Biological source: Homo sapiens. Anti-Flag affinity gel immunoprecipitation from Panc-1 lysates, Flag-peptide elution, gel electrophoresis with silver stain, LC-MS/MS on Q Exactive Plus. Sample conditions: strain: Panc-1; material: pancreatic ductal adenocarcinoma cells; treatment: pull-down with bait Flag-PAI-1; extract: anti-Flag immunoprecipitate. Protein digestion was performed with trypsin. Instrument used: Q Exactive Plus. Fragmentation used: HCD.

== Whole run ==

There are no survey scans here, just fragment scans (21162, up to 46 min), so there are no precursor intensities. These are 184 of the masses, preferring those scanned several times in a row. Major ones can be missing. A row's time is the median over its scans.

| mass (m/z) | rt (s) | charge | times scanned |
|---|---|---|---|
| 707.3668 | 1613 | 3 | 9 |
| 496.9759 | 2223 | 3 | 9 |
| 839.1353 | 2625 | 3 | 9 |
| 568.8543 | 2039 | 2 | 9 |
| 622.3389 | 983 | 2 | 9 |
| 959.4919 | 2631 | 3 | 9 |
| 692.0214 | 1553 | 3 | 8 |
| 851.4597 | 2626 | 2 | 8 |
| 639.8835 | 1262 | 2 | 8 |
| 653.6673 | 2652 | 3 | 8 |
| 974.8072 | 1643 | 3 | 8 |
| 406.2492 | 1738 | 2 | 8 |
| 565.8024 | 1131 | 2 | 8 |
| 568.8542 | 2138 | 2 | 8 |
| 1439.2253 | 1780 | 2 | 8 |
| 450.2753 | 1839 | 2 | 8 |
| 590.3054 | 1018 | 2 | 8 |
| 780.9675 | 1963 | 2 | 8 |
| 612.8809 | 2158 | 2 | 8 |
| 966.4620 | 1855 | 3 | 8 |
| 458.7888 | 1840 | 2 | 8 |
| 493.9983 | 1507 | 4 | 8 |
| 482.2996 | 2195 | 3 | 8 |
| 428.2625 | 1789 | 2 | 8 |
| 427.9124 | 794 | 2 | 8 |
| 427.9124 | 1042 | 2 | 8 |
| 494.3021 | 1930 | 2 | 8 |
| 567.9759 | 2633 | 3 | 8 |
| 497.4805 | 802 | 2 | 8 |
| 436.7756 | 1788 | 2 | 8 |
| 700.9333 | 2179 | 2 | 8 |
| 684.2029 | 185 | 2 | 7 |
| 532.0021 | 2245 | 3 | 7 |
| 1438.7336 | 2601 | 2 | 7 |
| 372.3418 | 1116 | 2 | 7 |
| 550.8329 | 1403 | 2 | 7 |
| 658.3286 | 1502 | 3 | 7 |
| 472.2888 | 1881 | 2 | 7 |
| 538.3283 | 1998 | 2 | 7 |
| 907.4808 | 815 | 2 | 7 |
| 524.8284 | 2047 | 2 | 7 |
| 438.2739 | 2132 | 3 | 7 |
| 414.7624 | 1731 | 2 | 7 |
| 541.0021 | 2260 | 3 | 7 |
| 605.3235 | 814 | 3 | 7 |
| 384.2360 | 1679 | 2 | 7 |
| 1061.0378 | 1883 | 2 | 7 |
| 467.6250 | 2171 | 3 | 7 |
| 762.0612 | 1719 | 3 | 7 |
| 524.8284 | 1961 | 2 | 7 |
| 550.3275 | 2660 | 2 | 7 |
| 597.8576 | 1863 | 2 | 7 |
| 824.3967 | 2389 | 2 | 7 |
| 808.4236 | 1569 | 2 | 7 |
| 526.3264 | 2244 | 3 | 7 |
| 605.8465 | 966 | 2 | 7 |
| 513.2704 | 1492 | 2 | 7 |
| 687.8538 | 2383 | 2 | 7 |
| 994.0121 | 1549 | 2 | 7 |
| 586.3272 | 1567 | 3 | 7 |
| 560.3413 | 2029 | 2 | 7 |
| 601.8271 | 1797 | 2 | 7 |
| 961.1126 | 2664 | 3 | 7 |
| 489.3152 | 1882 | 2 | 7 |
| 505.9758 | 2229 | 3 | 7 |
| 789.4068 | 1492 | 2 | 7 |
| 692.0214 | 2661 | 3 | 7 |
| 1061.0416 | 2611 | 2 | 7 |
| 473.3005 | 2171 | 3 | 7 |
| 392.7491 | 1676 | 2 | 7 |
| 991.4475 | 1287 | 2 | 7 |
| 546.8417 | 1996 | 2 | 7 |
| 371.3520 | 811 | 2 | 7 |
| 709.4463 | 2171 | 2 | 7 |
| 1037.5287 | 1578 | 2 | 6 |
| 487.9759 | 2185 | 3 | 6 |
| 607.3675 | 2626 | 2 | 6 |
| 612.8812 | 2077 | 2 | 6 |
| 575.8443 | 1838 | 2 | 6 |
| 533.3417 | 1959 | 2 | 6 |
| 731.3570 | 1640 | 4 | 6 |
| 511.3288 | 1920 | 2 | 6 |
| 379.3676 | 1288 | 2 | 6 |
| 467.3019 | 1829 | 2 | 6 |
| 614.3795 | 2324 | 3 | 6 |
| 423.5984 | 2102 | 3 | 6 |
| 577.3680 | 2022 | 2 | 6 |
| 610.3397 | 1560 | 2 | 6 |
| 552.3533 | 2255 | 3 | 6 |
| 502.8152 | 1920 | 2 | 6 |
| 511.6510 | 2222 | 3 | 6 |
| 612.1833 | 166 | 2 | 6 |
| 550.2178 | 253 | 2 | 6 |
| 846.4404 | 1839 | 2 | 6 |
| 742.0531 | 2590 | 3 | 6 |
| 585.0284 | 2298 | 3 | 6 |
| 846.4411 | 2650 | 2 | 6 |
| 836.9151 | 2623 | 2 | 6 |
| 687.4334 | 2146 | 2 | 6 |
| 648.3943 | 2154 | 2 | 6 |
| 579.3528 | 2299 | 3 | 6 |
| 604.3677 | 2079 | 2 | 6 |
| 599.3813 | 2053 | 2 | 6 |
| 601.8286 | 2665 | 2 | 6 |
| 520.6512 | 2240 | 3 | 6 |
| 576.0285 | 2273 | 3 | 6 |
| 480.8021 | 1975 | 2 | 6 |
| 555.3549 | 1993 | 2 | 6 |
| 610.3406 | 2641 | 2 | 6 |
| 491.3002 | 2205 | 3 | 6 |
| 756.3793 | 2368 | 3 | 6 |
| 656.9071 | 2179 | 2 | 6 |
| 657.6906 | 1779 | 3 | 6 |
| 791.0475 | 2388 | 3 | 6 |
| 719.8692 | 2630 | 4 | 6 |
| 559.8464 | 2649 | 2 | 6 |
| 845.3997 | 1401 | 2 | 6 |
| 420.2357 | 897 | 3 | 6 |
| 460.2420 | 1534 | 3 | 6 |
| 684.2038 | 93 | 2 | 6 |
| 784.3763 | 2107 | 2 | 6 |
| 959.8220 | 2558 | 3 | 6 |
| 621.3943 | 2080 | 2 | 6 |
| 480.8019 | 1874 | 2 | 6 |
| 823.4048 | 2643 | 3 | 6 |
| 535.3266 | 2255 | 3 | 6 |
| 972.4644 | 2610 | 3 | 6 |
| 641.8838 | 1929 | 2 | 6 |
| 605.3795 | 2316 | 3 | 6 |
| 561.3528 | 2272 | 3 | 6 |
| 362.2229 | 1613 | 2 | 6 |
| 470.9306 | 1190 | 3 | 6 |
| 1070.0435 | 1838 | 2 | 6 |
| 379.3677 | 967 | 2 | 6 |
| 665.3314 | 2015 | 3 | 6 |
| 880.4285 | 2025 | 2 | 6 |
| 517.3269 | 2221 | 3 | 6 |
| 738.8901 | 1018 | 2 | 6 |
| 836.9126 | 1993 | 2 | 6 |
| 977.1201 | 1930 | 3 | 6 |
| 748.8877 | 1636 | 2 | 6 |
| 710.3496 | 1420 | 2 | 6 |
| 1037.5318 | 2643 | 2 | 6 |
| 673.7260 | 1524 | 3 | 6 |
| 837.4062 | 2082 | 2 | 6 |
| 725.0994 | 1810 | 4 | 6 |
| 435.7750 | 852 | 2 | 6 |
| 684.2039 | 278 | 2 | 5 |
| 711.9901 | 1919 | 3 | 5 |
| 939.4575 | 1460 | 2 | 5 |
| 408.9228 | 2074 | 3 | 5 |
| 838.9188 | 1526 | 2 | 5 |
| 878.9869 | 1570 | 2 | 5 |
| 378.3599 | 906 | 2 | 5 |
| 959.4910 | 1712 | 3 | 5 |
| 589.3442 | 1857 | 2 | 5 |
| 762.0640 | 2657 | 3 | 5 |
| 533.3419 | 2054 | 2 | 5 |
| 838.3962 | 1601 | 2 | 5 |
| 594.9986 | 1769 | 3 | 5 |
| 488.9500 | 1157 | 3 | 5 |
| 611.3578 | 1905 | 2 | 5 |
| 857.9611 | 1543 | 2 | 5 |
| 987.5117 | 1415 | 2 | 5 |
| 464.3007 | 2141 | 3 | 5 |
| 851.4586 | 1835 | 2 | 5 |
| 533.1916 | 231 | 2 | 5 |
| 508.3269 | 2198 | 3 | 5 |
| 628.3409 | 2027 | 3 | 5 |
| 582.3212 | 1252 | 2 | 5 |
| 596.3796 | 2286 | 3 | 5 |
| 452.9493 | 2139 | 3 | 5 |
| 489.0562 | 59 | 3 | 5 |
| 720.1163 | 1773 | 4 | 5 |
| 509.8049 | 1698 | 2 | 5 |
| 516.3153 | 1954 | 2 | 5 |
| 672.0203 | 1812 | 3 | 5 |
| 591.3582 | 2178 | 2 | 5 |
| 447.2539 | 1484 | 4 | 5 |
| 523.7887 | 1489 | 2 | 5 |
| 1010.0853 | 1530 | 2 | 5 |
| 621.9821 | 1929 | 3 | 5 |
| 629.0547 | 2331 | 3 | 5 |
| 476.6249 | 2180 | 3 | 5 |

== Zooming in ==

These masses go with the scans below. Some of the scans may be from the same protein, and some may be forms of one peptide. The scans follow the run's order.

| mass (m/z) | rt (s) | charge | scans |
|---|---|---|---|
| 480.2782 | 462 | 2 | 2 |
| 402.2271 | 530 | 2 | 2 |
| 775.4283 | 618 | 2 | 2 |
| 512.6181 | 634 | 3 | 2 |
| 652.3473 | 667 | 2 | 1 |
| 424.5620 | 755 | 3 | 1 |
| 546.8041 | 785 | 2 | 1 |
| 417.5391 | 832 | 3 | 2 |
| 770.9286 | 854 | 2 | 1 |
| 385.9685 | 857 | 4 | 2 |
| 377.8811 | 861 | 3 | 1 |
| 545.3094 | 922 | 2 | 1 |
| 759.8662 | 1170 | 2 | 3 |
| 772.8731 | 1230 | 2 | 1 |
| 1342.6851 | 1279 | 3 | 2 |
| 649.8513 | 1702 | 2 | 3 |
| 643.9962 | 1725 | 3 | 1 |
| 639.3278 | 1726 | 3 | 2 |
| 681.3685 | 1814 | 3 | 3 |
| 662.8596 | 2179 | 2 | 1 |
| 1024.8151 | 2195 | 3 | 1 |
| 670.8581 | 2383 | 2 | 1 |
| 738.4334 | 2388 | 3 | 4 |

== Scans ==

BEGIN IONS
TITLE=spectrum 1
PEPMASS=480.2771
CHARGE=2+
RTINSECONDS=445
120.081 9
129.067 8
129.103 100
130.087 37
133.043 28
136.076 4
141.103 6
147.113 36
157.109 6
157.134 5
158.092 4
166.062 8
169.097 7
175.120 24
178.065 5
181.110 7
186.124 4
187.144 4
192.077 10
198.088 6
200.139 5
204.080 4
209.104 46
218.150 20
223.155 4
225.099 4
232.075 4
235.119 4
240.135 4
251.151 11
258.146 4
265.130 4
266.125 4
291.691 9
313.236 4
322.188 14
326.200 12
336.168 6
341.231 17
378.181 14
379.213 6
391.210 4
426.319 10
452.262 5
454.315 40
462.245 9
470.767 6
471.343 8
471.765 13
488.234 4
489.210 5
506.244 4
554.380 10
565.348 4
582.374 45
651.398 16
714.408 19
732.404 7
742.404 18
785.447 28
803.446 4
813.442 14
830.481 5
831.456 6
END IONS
Assignments: y1 +K = 147.11, y2 +A = 218.15, y3 +C(cam) = 378.18, y4 +Q = 506.24, y6 +LI = 732.40, y7 +A = 803.45, b3 +RAL = 341.23, b4 +I = 454.32, b5 +Q = 582.37, b5^2+ = 291.69, b6 +C(cam) = 742.40, b7 +A = 813.44, y1-H2O = 129.10, y1-NH3 = 130.09, y2-H2O = 200.14, y4-NH3 = 489.21, b5-NH3 = 565.35, a3 = 313.24, a4 = 426.32, a5 = 554.38, a6 = 714.41, a7 = 785.45, p-NH3^2+ = 471.77, C(cam) immonium = 133.04
Peptide candidates: {"RALIQC(cam)AK": 0.99}
Protein: Vinculin (VCL, P18206)

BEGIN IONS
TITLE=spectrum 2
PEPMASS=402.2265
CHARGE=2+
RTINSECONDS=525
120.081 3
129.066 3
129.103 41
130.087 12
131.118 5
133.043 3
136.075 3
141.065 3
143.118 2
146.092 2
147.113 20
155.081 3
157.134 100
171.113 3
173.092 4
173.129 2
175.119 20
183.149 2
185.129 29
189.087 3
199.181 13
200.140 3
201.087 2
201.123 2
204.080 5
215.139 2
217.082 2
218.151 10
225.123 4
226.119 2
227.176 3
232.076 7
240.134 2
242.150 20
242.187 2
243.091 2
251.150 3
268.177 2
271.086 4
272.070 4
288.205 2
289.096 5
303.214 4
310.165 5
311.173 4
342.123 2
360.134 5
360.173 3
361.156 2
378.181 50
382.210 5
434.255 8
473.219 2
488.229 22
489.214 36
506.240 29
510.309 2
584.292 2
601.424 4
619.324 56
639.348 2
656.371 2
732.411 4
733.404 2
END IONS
Relative to scan 1, this peptide measures about 156.10 Da lighter. Recurring here: scan 1's y1, y2, y3, y4 and y6. Moved by the same mass: that scan's b3 to 185.13 (b2 here).
Assignments: y1 +K = 147.11, y2 +A = 218.15, y3 +C(cam) = 378.18, y4 +Q = 506.24, y5 +I = 619.32, y5^2+ = 310.17, y6 +L = 732.41, b2 +AL = 185.13, y1-H2O = 129.10, y1-NH3 = 130.09, y2-H2O = 200.14, y2-NH3 = 201.12, y3-H2O = 360.17, y3-NH3 = 361.16, y4-H2O = 488.23, y4-NH3 = 489.21, a2 = 157.13, internal-LI-CO = 199.18, internal-C(cam)A-CO = 204.08, internal-LI = 227.18, internal-C(cam)A = 232.08, internal-IQ = 242.15, internal-QC(cam) = 289.10, internal-QC(cam)A = 360.13, internal-IQC(cam)A = 473.22, C(cam) immonium = 133.04
Peptide candidates: {"ALIQC(cam)AK": 0.99}
Protein: Vinculin (VCL, P18206)

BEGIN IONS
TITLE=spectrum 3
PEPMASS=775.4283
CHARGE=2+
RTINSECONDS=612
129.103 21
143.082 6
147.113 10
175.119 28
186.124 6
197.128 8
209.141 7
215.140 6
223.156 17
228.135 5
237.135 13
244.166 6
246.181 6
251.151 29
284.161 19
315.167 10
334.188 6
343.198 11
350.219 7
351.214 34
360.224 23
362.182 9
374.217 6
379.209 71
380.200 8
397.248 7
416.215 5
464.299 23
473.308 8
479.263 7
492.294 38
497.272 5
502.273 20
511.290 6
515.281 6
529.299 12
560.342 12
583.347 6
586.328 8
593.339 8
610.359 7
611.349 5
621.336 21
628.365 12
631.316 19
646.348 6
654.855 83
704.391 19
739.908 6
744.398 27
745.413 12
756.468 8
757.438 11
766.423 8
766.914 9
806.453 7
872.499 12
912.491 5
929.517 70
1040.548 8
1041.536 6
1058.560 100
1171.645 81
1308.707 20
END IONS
Assignments: y1 +R = 175.12, y3 +AQ = 374.22, y4 +Q = 502.27, y5 +E = 631.32, y6 +I = 744.40, y7 +K = 872.50, y8 +G = 929.52, y9 +E = 1058.56, y10 +L = 1171.65, y10^2+ = 586.33, y11 +H = 1308.71, y11^2+ = 654.86, y12^2+ +V = 704.39, y13^2+ +A = 739.91, b2 +AA = 143.08, b4 +VH = 379.21, b5 +L = 492.29, b6 +E = 621.34, b8 +GK = 806.45, y8-NH3 = 912.49, y9-H2O = 1040.55, y9-NH3 = 1041.54, y11-NH3^2+ = 646.35, a4 = 351.21, a5 = 464.30, a6 = 593.34, p-H2O^2+ = 766.42, p-NH3^2+ = 766.91, internal-GK = 186.12, internal-VH-CO = 209.14, internal-HL-CO = 223.16, internal-VH = 237.14, internal-HL = 251.15, internal-EGK = 315.17, internal-VHL = 350.22, internal-VHLE = 479.26
Peptide candidates: {"AAVHLEGKIEQAQR": 0.99}
Protein: Vinculin (VCL, P18206)

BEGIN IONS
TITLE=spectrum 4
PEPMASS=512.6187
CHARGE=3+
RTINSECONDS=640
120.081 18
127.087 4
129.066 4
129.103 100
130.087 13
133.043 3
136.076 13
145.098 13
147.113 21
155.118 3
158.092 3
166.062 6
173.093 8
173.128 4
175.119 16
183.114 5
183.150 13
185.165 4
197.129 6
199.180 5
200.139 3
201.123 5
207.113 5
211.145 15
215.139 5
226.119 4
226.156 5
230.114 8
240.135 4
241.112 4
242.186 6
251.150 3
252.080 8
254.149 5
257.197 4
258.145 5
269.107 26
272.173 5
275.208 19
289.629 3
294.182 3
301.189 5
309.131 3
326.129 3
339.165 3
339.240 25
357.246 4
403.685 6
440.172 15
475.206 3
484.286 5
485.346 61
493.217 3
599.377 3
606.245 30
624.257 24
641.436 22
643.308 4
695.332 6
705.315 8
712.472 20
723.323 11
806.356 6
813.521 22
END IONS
Assignments: y1 +K = 147.11, y2 +K = 275.21, y4 +PL = 485.35, y6 +GV = 641.44, y7 +A = 712.47, y8 +T = 813.52, b2 +MH = 269.11, b3 +G = 326.13, b5 +GG = 440.17, b7 +PS = 624.26, b8 +V = 723.32, y1-H2O = 129.10, y1-NH3 = 130.09, y2-H2O = 257.20, b7-H2O = 606.25, b8-H2O = 705.32, b9-H2O = 806.36, b9-H2O^2+ = 403.69, a2 = 241.11, a8 = 695.33, internal-AG = 129.07, internal-TA-CO = 145.10, internal-TA = 173.09, internal-VT-CO = 173.13, internal-VT-H2O = 183.11, internal-PL-CO = 183.15, internal-VP = 197.13, internal-VT = 201.12, internal-PL = 211.15, internal-TAG = 230.11, internal-LK = 242.19, internal-GVP = 254.15, internal-HGGG = 309.13, internal-PLK = 339.24
Peptide candidates: {"MHGGGPSVTAGVPLKK": 0.99}
Protein: Monofunctional C1-tetrahydrofolate synthase, mitochondrial (MTHFD1L, Q6UB35)

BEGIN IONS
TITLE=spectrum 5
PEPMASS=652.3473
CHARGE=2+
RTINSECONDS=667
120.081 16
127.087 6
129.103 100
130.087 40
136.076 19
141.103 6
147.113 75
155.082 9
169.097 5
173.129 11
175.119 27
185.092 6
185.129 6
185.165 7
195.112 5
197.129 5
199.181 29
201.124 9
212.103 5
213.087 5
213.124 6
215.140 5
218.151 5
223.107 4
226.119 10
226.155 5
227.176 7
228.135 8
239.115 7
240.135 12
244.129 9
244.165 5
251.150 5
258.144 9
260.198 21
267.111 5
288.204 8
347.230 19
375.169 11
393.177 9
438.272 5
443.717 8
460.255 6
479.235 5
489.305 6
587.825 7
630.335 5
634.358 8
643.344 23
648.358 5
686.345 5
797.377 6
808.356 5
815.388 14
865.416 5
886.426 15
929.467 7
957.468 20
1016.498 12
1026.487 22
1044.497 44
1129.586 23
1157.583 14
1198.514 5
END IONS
Assignments: y1 +K = 147.11, y2 +I = 260.20, y3 +S = 347.23, y5 +AA = 489.31, y11^2+ = 587.83, b6 = 686.35, b7 +E = 815.39, b8 +A = 886.43, b8^2+ = 443.72, b9 +A = 957.47, b9^2+ = 479.24, b10 +S = 1044.50, b11 +I = 1157.58, y1-H2O = 129.10, y1-NH3 = 130.09, b2-H2O = 213.09, b7-H2O = 797.38, b10-H2O = 1026.49, a9 = 929.47, a10 = 1016.50, a11 = 1129.59, p-H2O^2+ = 643.34, internal-TV-CO = 173.13, internal-TV = 201.12
Peptide candidates: {"ETVREAEAASIK": 0.99}
Protein: Vinculin (VCL, P18206)

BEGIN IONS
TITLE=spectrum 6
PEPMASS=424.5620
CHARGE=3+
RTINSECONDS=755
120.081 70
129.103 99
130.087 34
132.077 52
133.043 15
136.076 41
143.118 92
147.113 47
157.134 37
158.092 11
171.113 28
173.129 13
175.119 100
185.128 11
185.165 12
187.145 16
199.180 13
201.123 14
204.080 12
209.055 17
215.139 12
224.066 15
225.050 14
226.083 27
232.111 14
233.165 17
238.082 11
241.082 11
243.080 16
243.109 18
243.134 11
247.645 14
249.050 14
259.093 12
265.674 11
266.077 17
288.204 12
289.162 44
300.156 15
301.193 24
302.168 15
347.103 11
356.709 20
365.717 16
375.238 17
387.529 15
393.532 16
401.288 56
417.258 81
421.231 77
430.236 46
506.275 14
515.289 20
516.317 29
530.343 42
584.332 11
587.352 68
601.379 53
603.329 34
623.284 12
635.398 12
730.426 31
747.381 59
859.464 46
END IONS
Assignments: y1 +R = 175.12, y2 +N = 289.16, y3 +K = 417.26, y4 +L = 530.34, y4^2+ = 265.67, y5 +A = 601.38, y5^2+ = 301.19, y6 +E = 730.43, y6^2+ = 365.72, y7 +E = 859.46, y7^2+ = 430.24, y9^2+ +GI = 515.29, b2 +NQ = 243.11, y1-NH3 = 158.09, y6-H2O^2+ = 356.71, y7-H2O^2+ = 421.23, b2-NH3 = 226.08, internal-GIE = 300.16
Peptide candidates: {"NQGIEEALKNR": 0.99}
Protein: Vinculin (VCL, P18206)

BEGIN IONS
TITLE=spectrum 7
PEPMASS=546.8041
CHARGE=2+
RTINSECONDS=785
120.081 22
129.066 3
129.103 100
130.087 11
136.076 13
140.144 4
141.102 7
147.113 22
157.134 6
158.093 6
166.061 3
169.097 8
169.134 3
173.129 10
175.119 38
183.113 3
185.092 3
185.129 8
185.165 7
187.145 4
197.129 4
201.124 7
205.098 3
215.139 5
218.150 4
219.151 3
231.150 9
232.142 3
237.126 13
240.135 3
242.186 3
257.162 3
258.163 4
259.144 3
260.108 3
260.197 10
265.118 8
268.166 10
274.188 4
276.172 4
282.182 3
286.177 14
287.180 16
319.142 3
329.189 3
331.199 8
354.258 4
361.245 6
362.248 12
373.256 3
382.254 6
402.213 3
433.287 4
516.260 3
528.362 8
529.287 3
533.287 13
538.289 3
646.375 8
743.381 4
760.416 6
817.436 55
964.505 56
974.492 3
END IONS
Assignments: y1 +R = 175.12, y2 +V = 274.19, y3 +V = 373.26, y4 +C(cam) = 533.29, y5 +I = 646.38, y6 +N = 760.42, y7 +G = 817.44, y8 +F = 964.51, b2 +KF = 276.17, y1-NH3 = 158.09, y2-NH3 = 257.16, y4-NH3 = 516.26, y6-NH3 = 743.38, b2-H2O = 258.16, b2-NH3 = 259.14, p-NH3^2+ = 538.29, internal-FGN = 319.14, F immonium = 120.08
Peptide candidates: {"KFGNIC(cam)VVR": 0.99}
Protein: Splicing factor 3B subunit 3 (SF3B3, Q15393)

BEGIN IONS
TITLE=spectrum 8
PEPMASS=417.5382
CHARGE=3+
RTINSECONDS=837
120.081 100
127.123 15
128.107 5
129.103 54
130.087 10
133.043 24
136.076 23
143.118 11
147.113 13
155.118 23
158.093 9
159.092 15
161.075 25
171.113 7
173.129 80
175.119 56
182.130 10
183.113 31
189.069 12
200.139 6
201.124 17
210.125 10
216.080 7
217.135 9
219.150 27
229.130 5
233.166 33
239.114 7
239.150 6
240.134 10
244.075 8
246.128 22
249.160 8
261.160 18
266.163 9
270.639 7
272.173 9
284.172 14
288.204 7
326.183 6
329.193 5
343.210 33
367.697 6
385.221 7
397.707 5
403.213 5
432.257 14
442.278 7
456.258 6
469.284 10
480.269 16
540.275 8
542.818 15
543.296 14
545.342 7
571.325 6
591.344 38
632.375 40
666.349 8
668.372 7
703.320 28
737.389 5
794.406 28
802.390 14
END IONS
Assignments: y1 +K = 147.11, y2 +H = 284.17, y3 +T = 385.22, y4 +A = 456.26, y6 +C(cam)S = 703.32, y7 +V = 802.39, b2 +GM = 189.07, y1-H2O = 129.10, y1-NH3 = 130.09, y2-H2O = 266.16, a2 = 161.08, F immonium = 120.08, C(cam) immonium = 133.04
Peptide candidates: {"GMIFVC(cam)SATHK": 0.99}
Protein: Splicing factor 3B subunit 3 (SF3B3, Q15393)

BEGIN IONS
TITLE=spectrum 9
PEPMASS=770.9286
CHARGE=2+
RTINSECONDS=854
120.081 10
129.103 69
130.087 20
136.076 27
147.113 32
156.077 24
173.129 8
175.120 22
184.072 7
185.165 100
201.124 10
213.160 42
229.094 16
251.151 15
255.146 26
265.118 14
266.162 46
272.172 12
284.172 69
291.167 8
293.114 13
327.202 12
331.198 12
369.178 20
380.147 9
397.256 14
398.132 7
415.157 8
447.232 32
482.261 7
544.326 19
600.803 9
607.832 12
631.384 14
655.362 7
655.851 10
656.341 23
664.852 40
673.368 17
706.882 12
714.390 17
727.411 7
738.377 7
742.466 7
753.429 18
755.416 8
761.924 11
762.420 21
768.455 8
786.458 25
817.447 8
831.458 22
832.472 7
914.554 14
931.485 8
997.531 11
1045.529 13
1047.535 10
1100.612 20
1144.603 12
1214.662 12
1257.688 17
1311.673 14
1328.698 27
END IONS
Assignments: y1 +K = 147.11, y2 +H = 284.17, y3 +L = 397.26, y4 +F = 544.33, y5 +E = 673.37, y6 +L = 786.46, y7 +K = 914.55, y9 +GE = 1100.61, y10 +N = 1214.66, y10^2+ = 607.83, y11 +N = 1328.70, y11^2+ = 664.85, y12^2+ +V = 714.39, b2 +LV = 213.16, b3 +N = 327.20, b9 = 997.53, b10 +F = 1144.60, b11 +L = 1257.69, y1-H2O = 129.10, y1-NH3 = 130.09, y2-H2O = 266.16, y5-H2O = 655.36, y5-NH3 = 656.34, y11-NH3 = 1311.67, y11-H2O^2+ = 655.85, b7-NH3 = 738.38, a2 = 185.17, p-H2O^2+ = 761.92, p-NH3^2+ = 762.42, internal-NN = 229.09, internal-LH = 251.15, internal-NNGE = 415.16, F immonium = 120.08
Peptide candidates: {"LVNNGEKLEFLHK": 0.99}
Protein: Splicing factor 3B subunit 3 (SF3B3, Q15393)
Probably co-isolated: YESLTDPSKLDSGK, charge 2, m/z 770.38; its peaks: y3 = 291.17, b2 = 293.11, b3 = 380.15, y8 = 831.46, y10 = 1047.54

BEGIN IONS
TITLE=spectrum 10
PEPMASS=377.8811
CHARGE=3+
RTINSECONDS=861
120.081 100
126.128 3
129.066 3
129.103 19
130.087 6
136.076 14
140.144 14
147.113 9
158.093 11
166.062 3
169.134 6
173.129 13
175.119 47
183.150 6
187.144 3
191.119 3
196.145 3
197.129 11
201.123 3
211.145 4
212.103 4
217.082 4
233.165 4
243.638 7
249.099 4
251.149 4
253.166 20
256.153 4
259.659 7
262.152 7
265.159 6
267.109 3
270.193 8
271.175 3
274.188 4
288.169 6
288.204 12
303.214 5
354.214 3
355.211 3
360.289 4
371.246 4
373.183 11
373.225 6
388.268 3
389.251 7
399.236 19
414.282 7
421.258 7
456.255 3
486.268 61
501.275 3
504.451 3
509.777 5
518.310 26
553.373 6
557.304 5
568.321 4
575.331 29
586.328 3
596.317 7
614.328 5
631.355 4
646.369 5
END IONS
Assignments: y1 +R = 175.12, y2 +L = 288.20, y4 +FT(-h2o) = 518.31, y4^2+ = 259.66, y5 +G = 575.33, y5^2+ = 288.17, y6 +A = 646.37, y9^2+ +RTD = 509.78, b2 +IR = 270.19, b4 +TD = 486.27, b4^2+ = 243.64, b5 +A = 557.30, b6 +G = 614.33, y1-NH3 = 158.09, y2-NH3 = 271.18, b2-NH3 = 253.17, b3-NH3 = 354.21, b6-H2O = 596.32, a6 = 586.33, internal-AG = 129.07, internal-T(-h2o)L-CO = 169.13, internal-T(-h2o)L = 197.13, internal-TD = 217.08, internal-RTD = 373.18, F immonium = 120.08
Peptide candidates: {"IRTDAGFT(-h2o)LR": 0.85}
Protein: Vinculin (VCL, P18206)

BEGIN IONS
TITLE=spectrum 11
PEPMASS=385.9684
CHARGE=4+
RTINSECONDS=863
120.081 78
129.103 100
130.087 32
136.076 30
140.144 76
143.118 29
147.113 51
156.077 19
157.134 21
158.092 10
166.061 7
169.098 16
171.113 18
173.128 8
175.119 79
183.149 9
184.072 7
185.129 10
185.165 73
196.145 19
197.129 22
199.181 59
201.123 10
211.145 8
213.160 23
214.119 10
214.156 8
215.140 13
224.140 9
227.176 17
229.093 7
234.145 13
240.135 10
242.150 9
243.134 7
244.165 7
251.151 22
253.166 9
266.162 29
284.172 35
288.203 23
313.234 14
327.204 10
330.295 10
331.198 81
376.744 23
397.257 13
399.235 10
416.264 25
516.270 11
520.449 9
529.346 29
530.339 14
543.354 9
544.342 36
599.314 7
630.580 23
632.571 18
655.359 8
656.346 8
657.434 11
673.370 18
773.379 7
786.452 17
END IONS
The same neutral mass as scan 9, at another charge and at about the same time. Shared peaks include that scan's b2, b3, y1, y2, y3, y5 and y6.
Assignments: y1 +K = 147.11, y2 +H = 284.17, y3 +L = 397.26, y5 +EF = 673.37, y6 +L = 786.45, b2 +LV = 213.16, b3 +N = 327.20, y1-H2O = 129.10, y1-NH3 = 130.09, y2-H2O = 266.16, y5-H2O = 655.36, y5-NH3 = 656.35, y10-NH3^2+ = 599.31, a2 = 185.17, F immonium = 120.08
Peptide candidates: {"LVNNGEKLEFLHK": 0.99}
Protein: Splicing factor 3B subunit 3 (SF3B3, Q15393)

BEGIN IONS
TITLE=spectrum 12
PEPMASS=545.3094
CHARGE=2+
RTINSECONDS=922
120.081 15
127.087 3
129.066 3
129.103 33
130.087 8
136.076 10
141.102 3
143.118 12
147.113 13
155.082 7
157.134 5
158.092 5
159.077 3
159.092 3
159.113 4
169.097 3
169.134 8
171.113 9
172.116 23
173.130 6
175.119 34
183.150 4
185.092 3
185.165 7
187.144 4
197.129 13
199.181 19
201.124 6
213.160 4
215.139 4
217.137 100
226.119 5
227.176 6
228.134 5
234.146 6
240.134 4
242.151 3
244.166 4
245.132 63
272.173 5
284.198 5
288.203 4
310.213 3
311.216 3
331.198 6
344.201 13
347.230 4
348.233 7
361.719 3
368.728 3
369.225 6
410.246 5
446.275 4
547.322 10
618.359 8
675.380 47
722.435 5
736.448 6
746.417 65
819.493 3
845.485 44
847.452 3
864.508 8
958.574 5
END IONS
Assignments: y1 +R = 175.12, y4 +SIA = 446.28, y5 +T = 547.32, y6 +A = 618.36, y7 +G = 675.38, y8 +A = 746.42, y9 +V = 845.49, y10 +L = 958.57, b2 +ML = 245.13, b3 +V = 344.20, y1-NH3 = 158.09, a2 = 217.14, internal-AG = 129.07, internal-VA-CO = 143.12, internal-VA = 171.11, internal-SI-CO = 173.13, internal-LV-CO = 185.17, internal-SI = 201.12, internal-LV = 213.16, internal-VAG = 228.13, internal-LVA = 284.20
Peptide candidates: {"MLVAGATSIAR": 0.99}
Protein: Vinculin (VCL, P18206)

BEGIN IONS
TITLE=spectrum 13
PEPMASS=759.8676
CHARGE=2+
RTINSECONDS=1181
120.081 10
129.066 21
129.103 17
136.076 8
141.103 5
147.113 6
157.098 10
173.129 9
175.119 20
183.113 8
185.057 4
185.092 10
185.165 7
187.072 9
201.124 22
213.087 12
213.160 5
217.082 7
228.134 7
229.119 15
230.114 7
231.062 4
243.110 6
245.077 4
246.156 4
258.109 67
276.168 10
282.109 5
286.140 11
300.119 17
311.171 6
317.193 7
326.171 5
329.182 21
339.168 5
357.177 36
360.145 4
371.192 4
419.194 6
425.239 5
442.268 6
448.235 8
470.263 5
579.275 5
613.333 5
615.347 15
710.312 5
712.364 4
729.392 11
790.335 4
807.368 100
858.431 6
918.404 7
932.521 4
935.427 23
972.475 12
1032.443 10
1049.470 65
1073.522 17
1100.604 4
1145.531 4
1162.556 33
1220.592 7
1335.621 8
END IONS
Assignments: y1 +R = 175.12, y2 +A = 246.16, y3 +A = 317.19, y4 +M = 448.24, y5 +M = 579.28, y6 +M = 710.31, y7 +P = 807.37, y8 +Q = 935.43, y9 +N = 1049.47, y10 +I = 1162.56, b2 +AG = 129.07, b3 +E = 258.11, b4 +V = 357.18, b5 +I = 470.26, b7 +NQ = 712.36, y7-NH3 = 790.34, y8-NH3 = 918.40, y9-NH3 = 1032.44, y10-NH3 = 1145.53, b4-H2O = 339.17, a3 = 230.11, a4 = 329.18, a5 = 442.27, internal-VI-CO = 185.17, internal-GE = 187.07, internal-EV-CO = 201.12, internal-VI = 213.16, internal-IN = 228.13, internal-EV = 229.12, internal-NQ = 243.11, internal-GEV = 286.14
Peptide candidates: {"AGEVINQPMMMAAR": 0.99}
Protein: Vinculin (VCL, P18206)
Probably co-isolated: SPDFTNENPLETR, charge 2, m/z 760.36; its peaks: b2 = 185.09, y2 = 276.17, b3 = 300.12, y5 = 615.35, y6 = 729.39, y7 = 858.43, y8 = 972.48, y9 = 1073.52, y10 = 1220.59, y11 = 1335.62

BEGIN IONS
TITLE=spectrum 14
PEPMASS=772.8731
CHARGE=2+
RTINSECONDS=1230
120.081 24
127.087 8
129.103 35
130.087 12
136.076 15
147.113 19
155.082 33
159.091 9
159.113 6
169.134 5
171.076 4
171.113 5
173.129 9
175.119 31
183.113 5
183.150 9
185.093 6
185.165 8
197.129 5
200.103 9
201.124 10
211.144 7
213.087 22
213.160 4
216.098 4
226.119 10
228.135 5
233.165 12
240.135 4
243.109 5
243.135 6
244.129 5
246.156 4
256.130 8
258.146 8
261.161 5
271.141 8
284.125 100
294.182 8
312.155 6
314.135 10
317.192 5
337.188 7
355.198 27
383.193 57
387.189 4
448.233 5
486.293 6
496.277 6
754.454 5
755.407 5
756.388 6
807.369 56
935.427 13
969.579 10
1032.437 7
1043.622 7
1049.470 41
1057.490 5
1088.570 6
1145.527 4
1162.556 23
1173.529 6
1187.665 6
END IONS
Relative to scan 13, this peptide measures about 26.01 Da heavier. Shared peaks include that scan's y1, y2, y3, y4, y7, y8, y9 and y10. Moved by the same mass: scan 13's b2 to 155.08, b3 to 284.13, b4 to 383.19, b5 to 496.28.
Assignments: y1 +R = 175.12, y2 +A = 246.16, y3 +A = 317.19, y4 +M = 448.23, y7 +PMM = 807.37, y8 +Q = 935.43, y9 +N = 1049.47, y10 +I = 1162.56, b2 +(+26)-AG = 155.08, b3 +E = 284.13, b4 +V = 383.19, b5 +I = 496.28, y9-NH3 = 1032.44, y10-NH3 = 1145.53, a2 = 127.09, a3 = 256.13, a4 = 355.20, internal-VI-CO = 185.17, internal-VI = 213.16, internal-QP = 226.12, internal-IN = 228.14, internal-NQ = 243.11
Peptide candidates: {"(+26)-AGEVINQPMMMAAR": 0.90}
Protein: Vinculin (VCL, P18206)

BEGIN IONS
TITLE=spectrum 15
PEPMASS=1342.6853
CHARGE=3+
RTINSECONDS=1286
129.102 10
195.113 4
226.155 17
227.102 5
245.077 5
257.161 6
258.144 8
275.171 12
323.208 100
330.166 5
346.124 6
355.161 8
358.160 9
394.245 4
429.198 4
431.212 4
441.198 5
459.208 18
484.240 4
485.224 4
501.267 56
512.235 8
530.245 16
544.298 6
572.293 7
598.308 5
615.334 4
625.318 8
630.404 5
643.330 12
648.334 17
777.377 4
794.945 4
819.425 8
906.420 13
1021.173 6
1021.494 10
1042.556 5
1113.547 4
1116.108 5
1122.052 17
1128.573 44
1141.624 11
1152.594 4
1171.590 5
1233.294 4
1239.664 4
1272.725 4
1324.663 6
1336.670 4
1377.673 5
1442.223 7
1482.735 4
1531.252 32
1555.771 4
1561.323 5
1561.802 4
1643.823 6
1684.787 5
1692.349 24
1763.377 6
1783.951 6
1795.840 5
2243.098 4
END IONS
Assignments: y2 +QK = 275.17, y4 +PE = 501.27, y5 +F = 648.33, y6 +E = 777.38, y7 +E = 906.42, y15 = 1795.84, y19 = 2243.10, y19^2+ = 1122.05, y20^2+ +V = 1171.59, y24^2+ = 1377.67, y26^2+ +PL = 1482.74, y27^2+ +P = 1531.25, y29^2+ +PK = 1643.82, y30^2+ +P = 1692.35, b3 +LTD = 330.17, b4 +E = 459.21, b5 +L = 572.29, b6 +A = 643.33, b12 = 1272.73, b17 = 1783.95, b21^2+ = 1116.11, b32^2+ = 1763.38, y1-H2O = 129.10, y2-H2O = 257.16, y2-NH3 = 258.14, y4-NH3 = 484.24, y19-NH3^2+ = 1113.55, b4-H2O = 441.20, b6-H2O = 625.32, b8-H2O = 819.43, b11-H2O = 1141.62, a4 = 431.21, a5 = 544.30, a6 = 615.33, p-H2O^3+ = 1336.67, internal-PP = 195.11, internal-PK = 226.16, internal-PE = 227.10, internal-DE = 245.08, internal-PPK = 323.21, internal-TDE = 346.12, internal-PEQ = 355.16, internal-DEL = 358.16, internal-APPK = 394.25, internal-DELA = 429.20, internal-PEGEV = 512.24
Peptide candidates: {"LTDELAPPKPPLPEGEVPPPRPPPPEEKDEEFPEQK": 0.90}
Protein: Vinculin (VCL, P18206)

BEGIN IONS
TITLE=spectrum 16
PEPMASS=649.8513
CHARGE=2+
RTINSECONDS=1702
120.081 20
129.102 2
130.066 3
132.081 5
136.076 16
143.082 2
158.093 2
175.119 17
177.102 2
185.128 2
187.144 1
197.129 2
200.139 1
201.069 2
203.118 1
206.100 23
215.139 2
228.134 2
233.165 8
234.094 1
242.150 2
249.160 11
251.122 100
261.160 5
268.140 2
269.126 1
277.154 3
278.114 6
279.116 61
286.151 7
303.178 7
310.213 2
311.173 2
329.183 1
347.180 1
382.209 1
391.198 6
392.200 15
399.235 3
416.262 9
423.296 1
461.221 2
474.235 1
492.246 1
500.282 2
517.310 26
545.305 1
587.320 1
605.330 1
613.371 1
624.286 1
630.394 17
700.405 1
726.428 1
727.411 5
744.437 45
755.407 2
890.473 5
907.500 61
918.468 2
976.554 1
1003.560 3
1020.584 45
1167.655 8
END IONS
Assignments: y1 +R = 175.12, y2 +Q = 303.18, y3 +L = 416.26, y4 +T = 517.31, y5 +L = 630.39, y6 +N = 744.44, y7 +Y = 907.50, y8 +L = 1020.58, y9 +F = 1167.66, b2 +MF = 279.12, b3 +L = 392.20, y1-NH3 = 158.09, y2-NH3 = 286.15, y3-NH3 = 399.24, y4-NH3 = 500.28, y5-NH3 = 613.37, y6-H2O = 726.43, y6-NH3 = 727.41, y7-NH3 = 890.47, y8-NH3 = 1003.56, a2 = 251.12, internal-LT-CO = 187.14, internal-LT-H2O = 197.13, internal-NL-CO = 200.14, internal-LT = 215.14, internal-NL = 228.13, internal-FL-CO = 233.17, internal-LQ = 242.15, internal-LY-CO = 249.16, internal-FL = 261.16, internal-LY = 277.15, internal-YN = 278.11, internal-NLT-H2O = 311.17, internal-NLT = 329.18, internal-LYN = 391.20, internal-YNLT = 492.25, F immonium = 120.08, Y immonium = 136.08
Peptide candidates: {"MFLYNLTLQR": 0.99}
Protein: Splicing factor 3B subunit 3 (SF3B3, Q15393)

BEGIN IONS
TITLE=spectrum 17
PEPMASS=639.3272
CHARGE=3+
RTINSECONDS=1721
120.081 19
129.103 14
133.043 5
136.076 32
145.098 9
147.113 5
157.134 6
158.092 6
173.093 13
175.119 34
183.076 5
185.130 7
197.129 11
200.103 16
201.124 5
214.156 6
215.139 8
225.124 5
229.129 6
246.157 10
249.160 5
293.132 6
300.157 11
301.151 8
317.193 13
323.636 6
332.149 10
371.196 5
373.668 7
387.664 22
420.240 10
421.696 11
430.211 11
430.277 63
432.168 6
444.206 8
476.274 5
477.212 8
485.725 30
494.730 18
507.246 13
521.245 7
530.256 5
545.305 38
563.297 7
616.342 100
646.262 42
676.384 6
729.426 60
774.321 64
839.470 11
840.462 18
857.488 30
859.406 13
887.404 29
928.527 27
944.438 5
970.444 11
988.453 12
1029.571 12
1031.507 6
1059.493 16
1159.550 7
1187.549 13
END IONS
Assignments: y1 +R = 175.12, y2 +A = 246.16, y3 +A = 317.19, y4 +L = 430.28, y5 +D = 545.31, y6 +A = 616.34, y7 +L = 729.43, y8 +Q = 857.49, y9 +A = 928.53, y10 +T = 1029.57, b3 +C(cam)DR = 432.17, b5 +VD = 646.26, b5^2+ = 323.64, b6 +Q = 774.32, b6^2+ = 387.66, b7 +L = 887.40, b7^2+ = 444.21, b8 +T = 988.45, b8^2+ = 494.73, b9 +A = 1059.49, b10 +Q = 1187.55, y1-NH3 = 158.09, y2-NH3 = 229.13, y8-H2O = 839.47, y8-NH3 = 840.46, y8-H2O^2+ = 420.24, b8-H2O = 970.44, b8-H2O^2+ = 485.73, b9-H2O^2+ = 521.25, a1 = 133.04, a7 = 859.41, a10 = 1159.55, internal-TA-CO = 145.10, internal-LA-CO = 157.13, internal-TA = 173.09, internal-LA = 185.13, internal-LT-H2O = 197.13, internal-AQ = 200.10, internal-LT = 215.14, internal-LAD = 300.16, internal-TAQ = 301.15, internal-ADLA = 371.20
Peptide candidates: {"C(cam)DRVDQLTAQLADLAAR": 0.99}
Protein: Vinculin (VCL, P18206)

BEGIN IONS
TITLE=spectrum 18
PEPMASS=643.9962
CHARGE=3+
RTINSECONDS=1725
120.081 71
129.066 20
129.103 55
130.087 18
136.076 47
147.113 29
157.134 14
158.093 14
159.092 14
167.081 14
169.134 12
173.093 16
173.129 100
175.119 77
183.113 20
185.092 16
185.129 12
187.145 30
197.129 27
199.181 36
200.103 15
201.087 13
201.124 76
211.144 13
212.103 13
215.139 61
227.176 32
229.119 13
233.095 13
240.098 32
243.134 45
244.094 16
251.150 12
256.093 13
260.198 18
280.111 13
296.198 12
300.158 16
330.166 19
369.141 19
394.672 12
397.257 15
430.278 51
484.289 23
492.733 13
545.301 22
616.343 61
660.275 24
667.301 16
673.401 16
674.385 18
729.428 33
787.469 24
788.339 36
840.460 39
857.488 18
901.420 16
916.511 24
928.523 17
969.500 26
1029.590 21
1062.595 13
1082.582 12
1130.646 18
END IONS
Assignments: no ion series assigned
Peptide candidates: no reliable match

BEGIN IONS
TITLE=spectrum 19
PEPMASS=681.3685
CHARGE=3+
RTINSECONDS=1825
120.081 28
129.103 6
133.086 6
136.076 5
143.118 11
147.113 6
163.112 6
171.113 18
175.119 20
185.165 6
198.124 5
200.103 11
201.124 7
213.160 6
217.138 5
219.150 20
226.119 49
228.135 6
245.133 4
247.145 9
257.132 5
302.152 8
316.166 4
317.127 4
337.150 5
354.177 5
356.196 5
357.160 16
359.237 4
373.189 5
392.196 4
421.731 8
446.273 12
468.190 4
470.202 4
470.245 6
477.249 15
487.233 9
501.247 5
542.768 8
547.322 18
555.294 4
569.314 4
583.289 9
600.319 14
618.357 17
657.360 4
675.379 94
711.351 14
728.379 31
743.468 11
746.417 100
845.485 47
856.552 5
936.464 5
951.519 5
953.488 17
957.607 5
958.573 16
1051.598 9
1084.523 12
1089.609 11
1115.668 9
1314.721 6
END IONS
Compared with scan 12, this peptide measures about 952.48 Da heavier. Recurring here: scan 12's y1, y4, y5, y6, y7, y8, y9 and y10.
Assignments: y1 +R = 175.12, y3 +IA = 359.24, y4 +S = 446.27, y5 +T = 547.32, y6 +A = 618.36, y7 +G = 675.38, y8 +A = 746.42, y9 +V = 845.49, y10 +L = 958.57, y11 +M = 1089.61, y13 +PQ = 1314.72, b2 +VA = 171.11, b3 +M = 302.15, b4 +A = 373.19, b5 +N = 487.23, b6 +I = 600.32, b7 +Q = 728.38, b9 +PQ = 953.49, b10 +M = 1084.52, b5-NH3 = 470.20, b6-NH3 = 583.29, b7-NH3 = 711.35, b9-NH3 = 936.46, a2 = 143.12, internal-LV-CO = 185.17, internal-QP-CO = 198.12, internal-AGA = 200.10, internal-SI = 201.12, internal-LV = 213.16, internal-ML-CO = 217.14, internal-QP = 226.12, internal-NI = 228.14, internal-ML = 245.13, internal-MAN = 317.13, internal-QPQ = 354.18, internal-NIQ = 356.20, internal-PQM = 357.16, internal-PQML = 470.25, internal-PQMLV = 569.31
Peptide candidates: {"VAMANIQPQMLVAGATSIAR": 0.99}
Protein: Vinculin (VCL, P18206)

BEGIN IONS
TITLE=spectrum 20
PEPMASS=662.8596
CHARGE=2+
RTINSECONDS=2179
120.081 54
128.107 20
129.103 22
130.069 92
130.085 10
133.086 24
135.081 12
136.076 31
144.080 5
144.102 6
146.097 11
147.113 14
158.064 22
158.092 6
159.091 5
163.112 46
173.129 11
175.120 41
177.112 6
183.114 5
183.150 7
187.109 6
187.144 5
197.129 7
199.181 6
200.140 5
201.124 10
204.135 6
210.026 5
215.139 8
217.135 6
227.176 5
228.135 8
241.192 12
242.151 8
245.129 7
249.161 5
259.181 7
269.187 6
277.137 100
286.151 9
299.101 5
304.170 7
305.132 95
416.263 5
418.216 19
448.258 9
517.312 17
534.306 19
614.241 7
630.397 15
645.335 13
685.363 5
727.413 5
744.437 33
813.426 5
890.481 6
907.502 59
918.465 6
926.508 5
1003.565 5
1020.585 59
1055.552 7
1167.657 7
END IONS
Compared with scan 16, the neutral mass is about 26.02 Da heavier. Recurring here: that scan's y1, y3, y4, y5, y6, y7, y8 and y9. Moved by the same mass: scan 16's b2 to 305.13, b3 to 418.22.
Assignments: y1 +R = 175.12, y3 +LQ = 416.26, y4 +T = 517.31, y5 +L = 630.40, y6 +N = 744.44, y7 +Y = 907.50, y8 +L = 1020.59, y9 +F = 1167.66, b1 +(+26)-M = 158.06, b2 +F = 305.13, b3 +L = 418.22, y1-NH3 = 158.09, y2-NH3 = 286.15, y6-NH3 = 727.41, y7-NH3 = 890.48, y8-NH3 = 1003.57, a1 = 130.07, a2 = 277.14, internal-LT-CO = 187.14, internal-LT-H2O = 197.13, internal-NL-CO = 200.14, internal-LT = 215.14, internal-NL = 228.14, internal-LQ = 242.15, F immonium = 120.08, Y immonium = 136.08
Peptide candidates: {"(+26)-MFLYNLTLQR": 0.90}
Protein: Splicing factor 3B subunit 3 (SF3B3, Q15393)

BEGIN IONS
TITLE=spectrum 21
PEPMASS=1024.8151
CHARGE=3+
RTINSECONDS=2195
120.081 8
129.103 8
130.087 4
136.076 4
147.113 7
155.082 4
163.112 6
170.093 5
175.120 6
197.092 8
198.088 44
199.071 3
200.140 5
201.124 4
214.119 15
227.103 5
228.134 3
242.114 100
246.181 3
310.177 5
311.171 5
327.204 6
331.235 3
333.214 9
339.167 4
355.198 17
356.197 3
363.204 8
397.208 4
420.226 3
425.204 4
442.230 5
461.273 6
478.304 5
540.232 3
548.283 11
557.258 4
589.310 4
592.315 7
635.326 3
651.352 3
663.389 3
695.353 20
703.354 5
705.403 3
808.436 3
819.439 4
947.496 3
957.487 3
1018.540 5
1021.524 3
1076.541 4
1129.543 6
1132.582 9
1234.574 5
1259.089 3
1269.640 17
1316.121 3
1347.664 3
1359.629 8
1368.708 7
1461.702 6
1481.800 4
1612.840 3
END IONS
Assignments: y1 +K = 147.11, y2 +V = 246.18, y3 +S = 333.21, y4 +Q = 461.27, y5 +M = 592.32, y6 +L = 705.40, y7 +N = 819.44, y8 +Q = 947.50, y9 +A = 1018.54, y10 +N = 1132.58, y11 +H = 1269.64, y11^2+ = 635.33, y12 +V = 1368.71, y13 +L = 1481.80, y14 +M = 1612.84, y17^2+ +ATE = 957.49, y18^2+ +Q = 1021.52, y20^2+ +SE = 1129.54, y23^2+ +DEE = 1316.12, y24^2+ +S = 1359.63, b2 +(+26)-TN = 242.11, b3 +I = 355.20, b4 +S = 442.23, b5 +D = 557.26, y1-H2O = 129.10, y1-NH3 = 130.09, b4-NH3 = 425.20, b5-NH3 = 540.23, a2 = 214.12, a3 = 327.20, internal-NI-CO = 200.14, internal-IS = 201.12, internal-NI = 228.13, internal-QNL = 356.20
Peptide candidates: {"(+26)-TNISDEESEQATEMLVHNAQNLMQSVK": 0.85}
Protein: Vinculin (VCL, P18206)

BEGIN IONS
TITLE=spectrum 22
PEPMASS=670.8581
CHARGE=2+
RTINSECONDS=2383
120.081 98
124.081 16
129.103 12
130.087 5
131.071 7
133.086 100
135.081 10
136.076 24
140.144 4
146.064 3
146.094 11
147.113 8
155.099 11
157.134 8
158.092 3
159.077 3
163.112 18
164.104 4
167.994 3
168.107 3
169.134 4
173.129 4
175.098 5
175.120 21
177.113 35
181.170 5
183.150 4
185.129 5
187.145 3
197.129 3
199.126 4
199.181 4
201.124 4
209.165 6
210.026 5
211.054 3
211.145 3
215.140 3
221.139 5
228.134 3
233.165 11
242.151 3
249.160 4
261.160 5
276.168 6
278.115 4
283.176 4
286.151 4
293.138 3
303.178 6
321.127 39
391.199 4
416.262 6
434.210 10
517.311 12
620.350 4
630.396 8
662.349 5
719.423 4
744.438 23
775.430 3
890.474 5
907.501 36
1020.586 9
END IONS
Relative to scan 16, this peptide measures about 42.01 Da heavier. Shared peaks include scan 16's y1, y2, y3, y4, y5, y6, y7 and y8. Moved by the same mass: scan 16's b2 to 321.13, b3 to 434.21.
Assignments: y1 +R = 175.12, y2 +Q = 303.18, y3 +L = 416.26, y4 +T = 517.31, y5 +L = 630.40, y6 +N = 744.44, y7 +Y = 907.50, y8 +L = 1020.59, b2 +(ac)-MF = 321.13, b3 +L = 434.21, y1-NH3 = 158.09, y2-NH3 = 286.15, y7-NH3 = 890.47, a1 = 146.06, p-NH3^2+ = 662.35, internal-LT-CO = 187.15, internal-LT-H2O = 197.13, internal-LT = 215.14, internal-NL = 228.13, internal-FL-CO = 233.17, internal-LQ = 242.15, internal-FL = 261.16, internal-YN = 278.12, internal-LYN = 391.20, F immonium = 120.08, Y immonium = 136.08
Peptide candidates: {"(ac)-MFLYNLTLQR": 0.99}
Protein: Splicing factor 3B subunit 3 (SF3B3, Q15393)

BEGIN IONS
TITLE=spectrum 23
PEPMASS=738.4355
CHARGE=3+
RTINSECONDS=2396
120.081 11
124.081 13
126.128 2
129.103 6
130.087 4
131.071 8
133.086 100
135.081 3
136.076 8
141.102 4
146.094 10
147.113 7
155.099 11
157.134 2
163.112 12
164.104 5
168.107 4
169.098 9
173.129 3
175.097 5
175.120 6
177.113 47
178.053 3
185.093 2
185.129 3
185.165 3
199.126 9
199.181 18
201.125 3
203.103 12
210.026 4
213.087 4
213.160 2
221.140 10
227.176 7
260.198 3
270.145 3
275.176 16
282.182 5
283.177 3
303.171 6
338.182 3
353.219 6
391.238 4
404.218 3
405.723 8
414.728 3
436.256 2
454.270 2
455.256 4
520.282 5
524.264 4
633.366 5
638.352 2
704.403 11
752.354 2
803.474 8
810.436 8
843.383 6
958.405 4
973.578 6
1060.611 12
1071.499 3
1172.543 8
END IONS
Assignments: y1 +K = 147.11, y2 +I = 260.20, y3 +M = 391.24, y4 +E = 520.28, y5 +L = 633.37, y6 +A = 704.40, y7 +V = 803.47, y9 +GL = 973.58, y10 +S = 1060.61, b2 +II = 227.18, y1-H2O = 129.10, y1-NH3 = 130.09, a2 = 199.18
Peptide candidates: {"IIPAIATTTATVSGLVALEMIK": 0.90}
Protein: Ubiquitin-like modifier-activating enzyme 6 (UBA6, A0AVT1)

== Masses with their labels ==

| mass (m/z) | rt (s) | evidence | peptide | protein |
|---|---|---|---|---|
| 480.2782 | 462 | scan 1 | RALIQC(cam)AK | VCL |
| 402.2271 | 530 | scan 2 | ALIQC(cam)AK | VCL |
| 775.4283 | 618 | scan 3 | AAVHLEGKIEQAQR | VCL |
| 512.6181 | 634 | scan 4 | MHGGGPSVTAGVPLKK | MTHFD1L |
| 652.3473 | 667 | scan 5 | ETVREAEAASIK | VCL |
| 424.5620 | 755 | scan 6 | NQGIEEALKNR | VCL |
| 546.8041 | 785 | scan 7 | KFGNIC(cam)VVR | SF3B3 |
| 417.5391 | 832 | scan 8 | GMIFVC(cam)SATHK | SF3B3 |
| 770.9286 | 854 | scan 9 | LVNNGEKLEFLHK | SF3B3 |
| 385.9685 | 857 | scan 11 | LVNNGEKLEFLHK | SF3B3 |
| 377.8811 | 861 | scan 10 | IRTDAGFT(-h2o)LR | VCL |
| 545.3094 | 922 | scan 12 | MLVAGATSIAR | VCL |
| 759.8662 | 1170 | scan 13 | AGEVINQPMMMAAR | VCL |
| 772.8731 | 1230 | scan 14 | (+26)-AGEVINQPMMMAAR | VCL |
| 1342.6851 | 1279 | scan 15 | LTDELAPPKPPLPEGEVPPPRPPPPEEKDEEFPEQK | VCL |
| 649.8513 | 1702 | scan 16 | MFLYNLTLQR | SF3B3 |
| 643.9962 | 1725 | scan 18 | unlabelled | - |
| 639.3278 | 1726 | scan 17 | C(cam)DRVDQLTAQLADLAAR | VCL |
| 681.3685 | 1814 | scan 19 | VAMANIQPQMLVAGATSIAR | VCL |
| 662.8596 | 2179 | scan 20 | (+26)-MFLYNLTLQR | SF3B3 |
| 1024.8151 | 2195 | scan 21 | (+26)-TNISDEESEQATEMLVHNAQNLMQSVK | VCL |
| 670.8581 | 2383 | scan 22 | (ac)-MFLYNLTLQR | SF3B3 |
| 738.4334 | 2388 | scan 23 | IIPAIATTTATVSGLVALEMIK | UBA6 |

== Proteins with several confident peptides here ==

- Scans 1, 2, 3, 5, 6, 10, 12, 13, 14, 15, 17, 19 and 21: 12 peptides of Vinculin (VCL, P18206). These scans cover residues 220-230, 489-502, 545-561, 739-758, 854-903, 1013-1020 and 1077-1125 of its 1134 residues.
- Scans 7, 8, 9, 11, 16, 20 and 22: 4 peptides of Splicing factor 3B subunit 3 (SF3B3, Q15393). These scans cover residues 1-10, 284-294, 930-942 and 1049-1057 of its 1217 residues.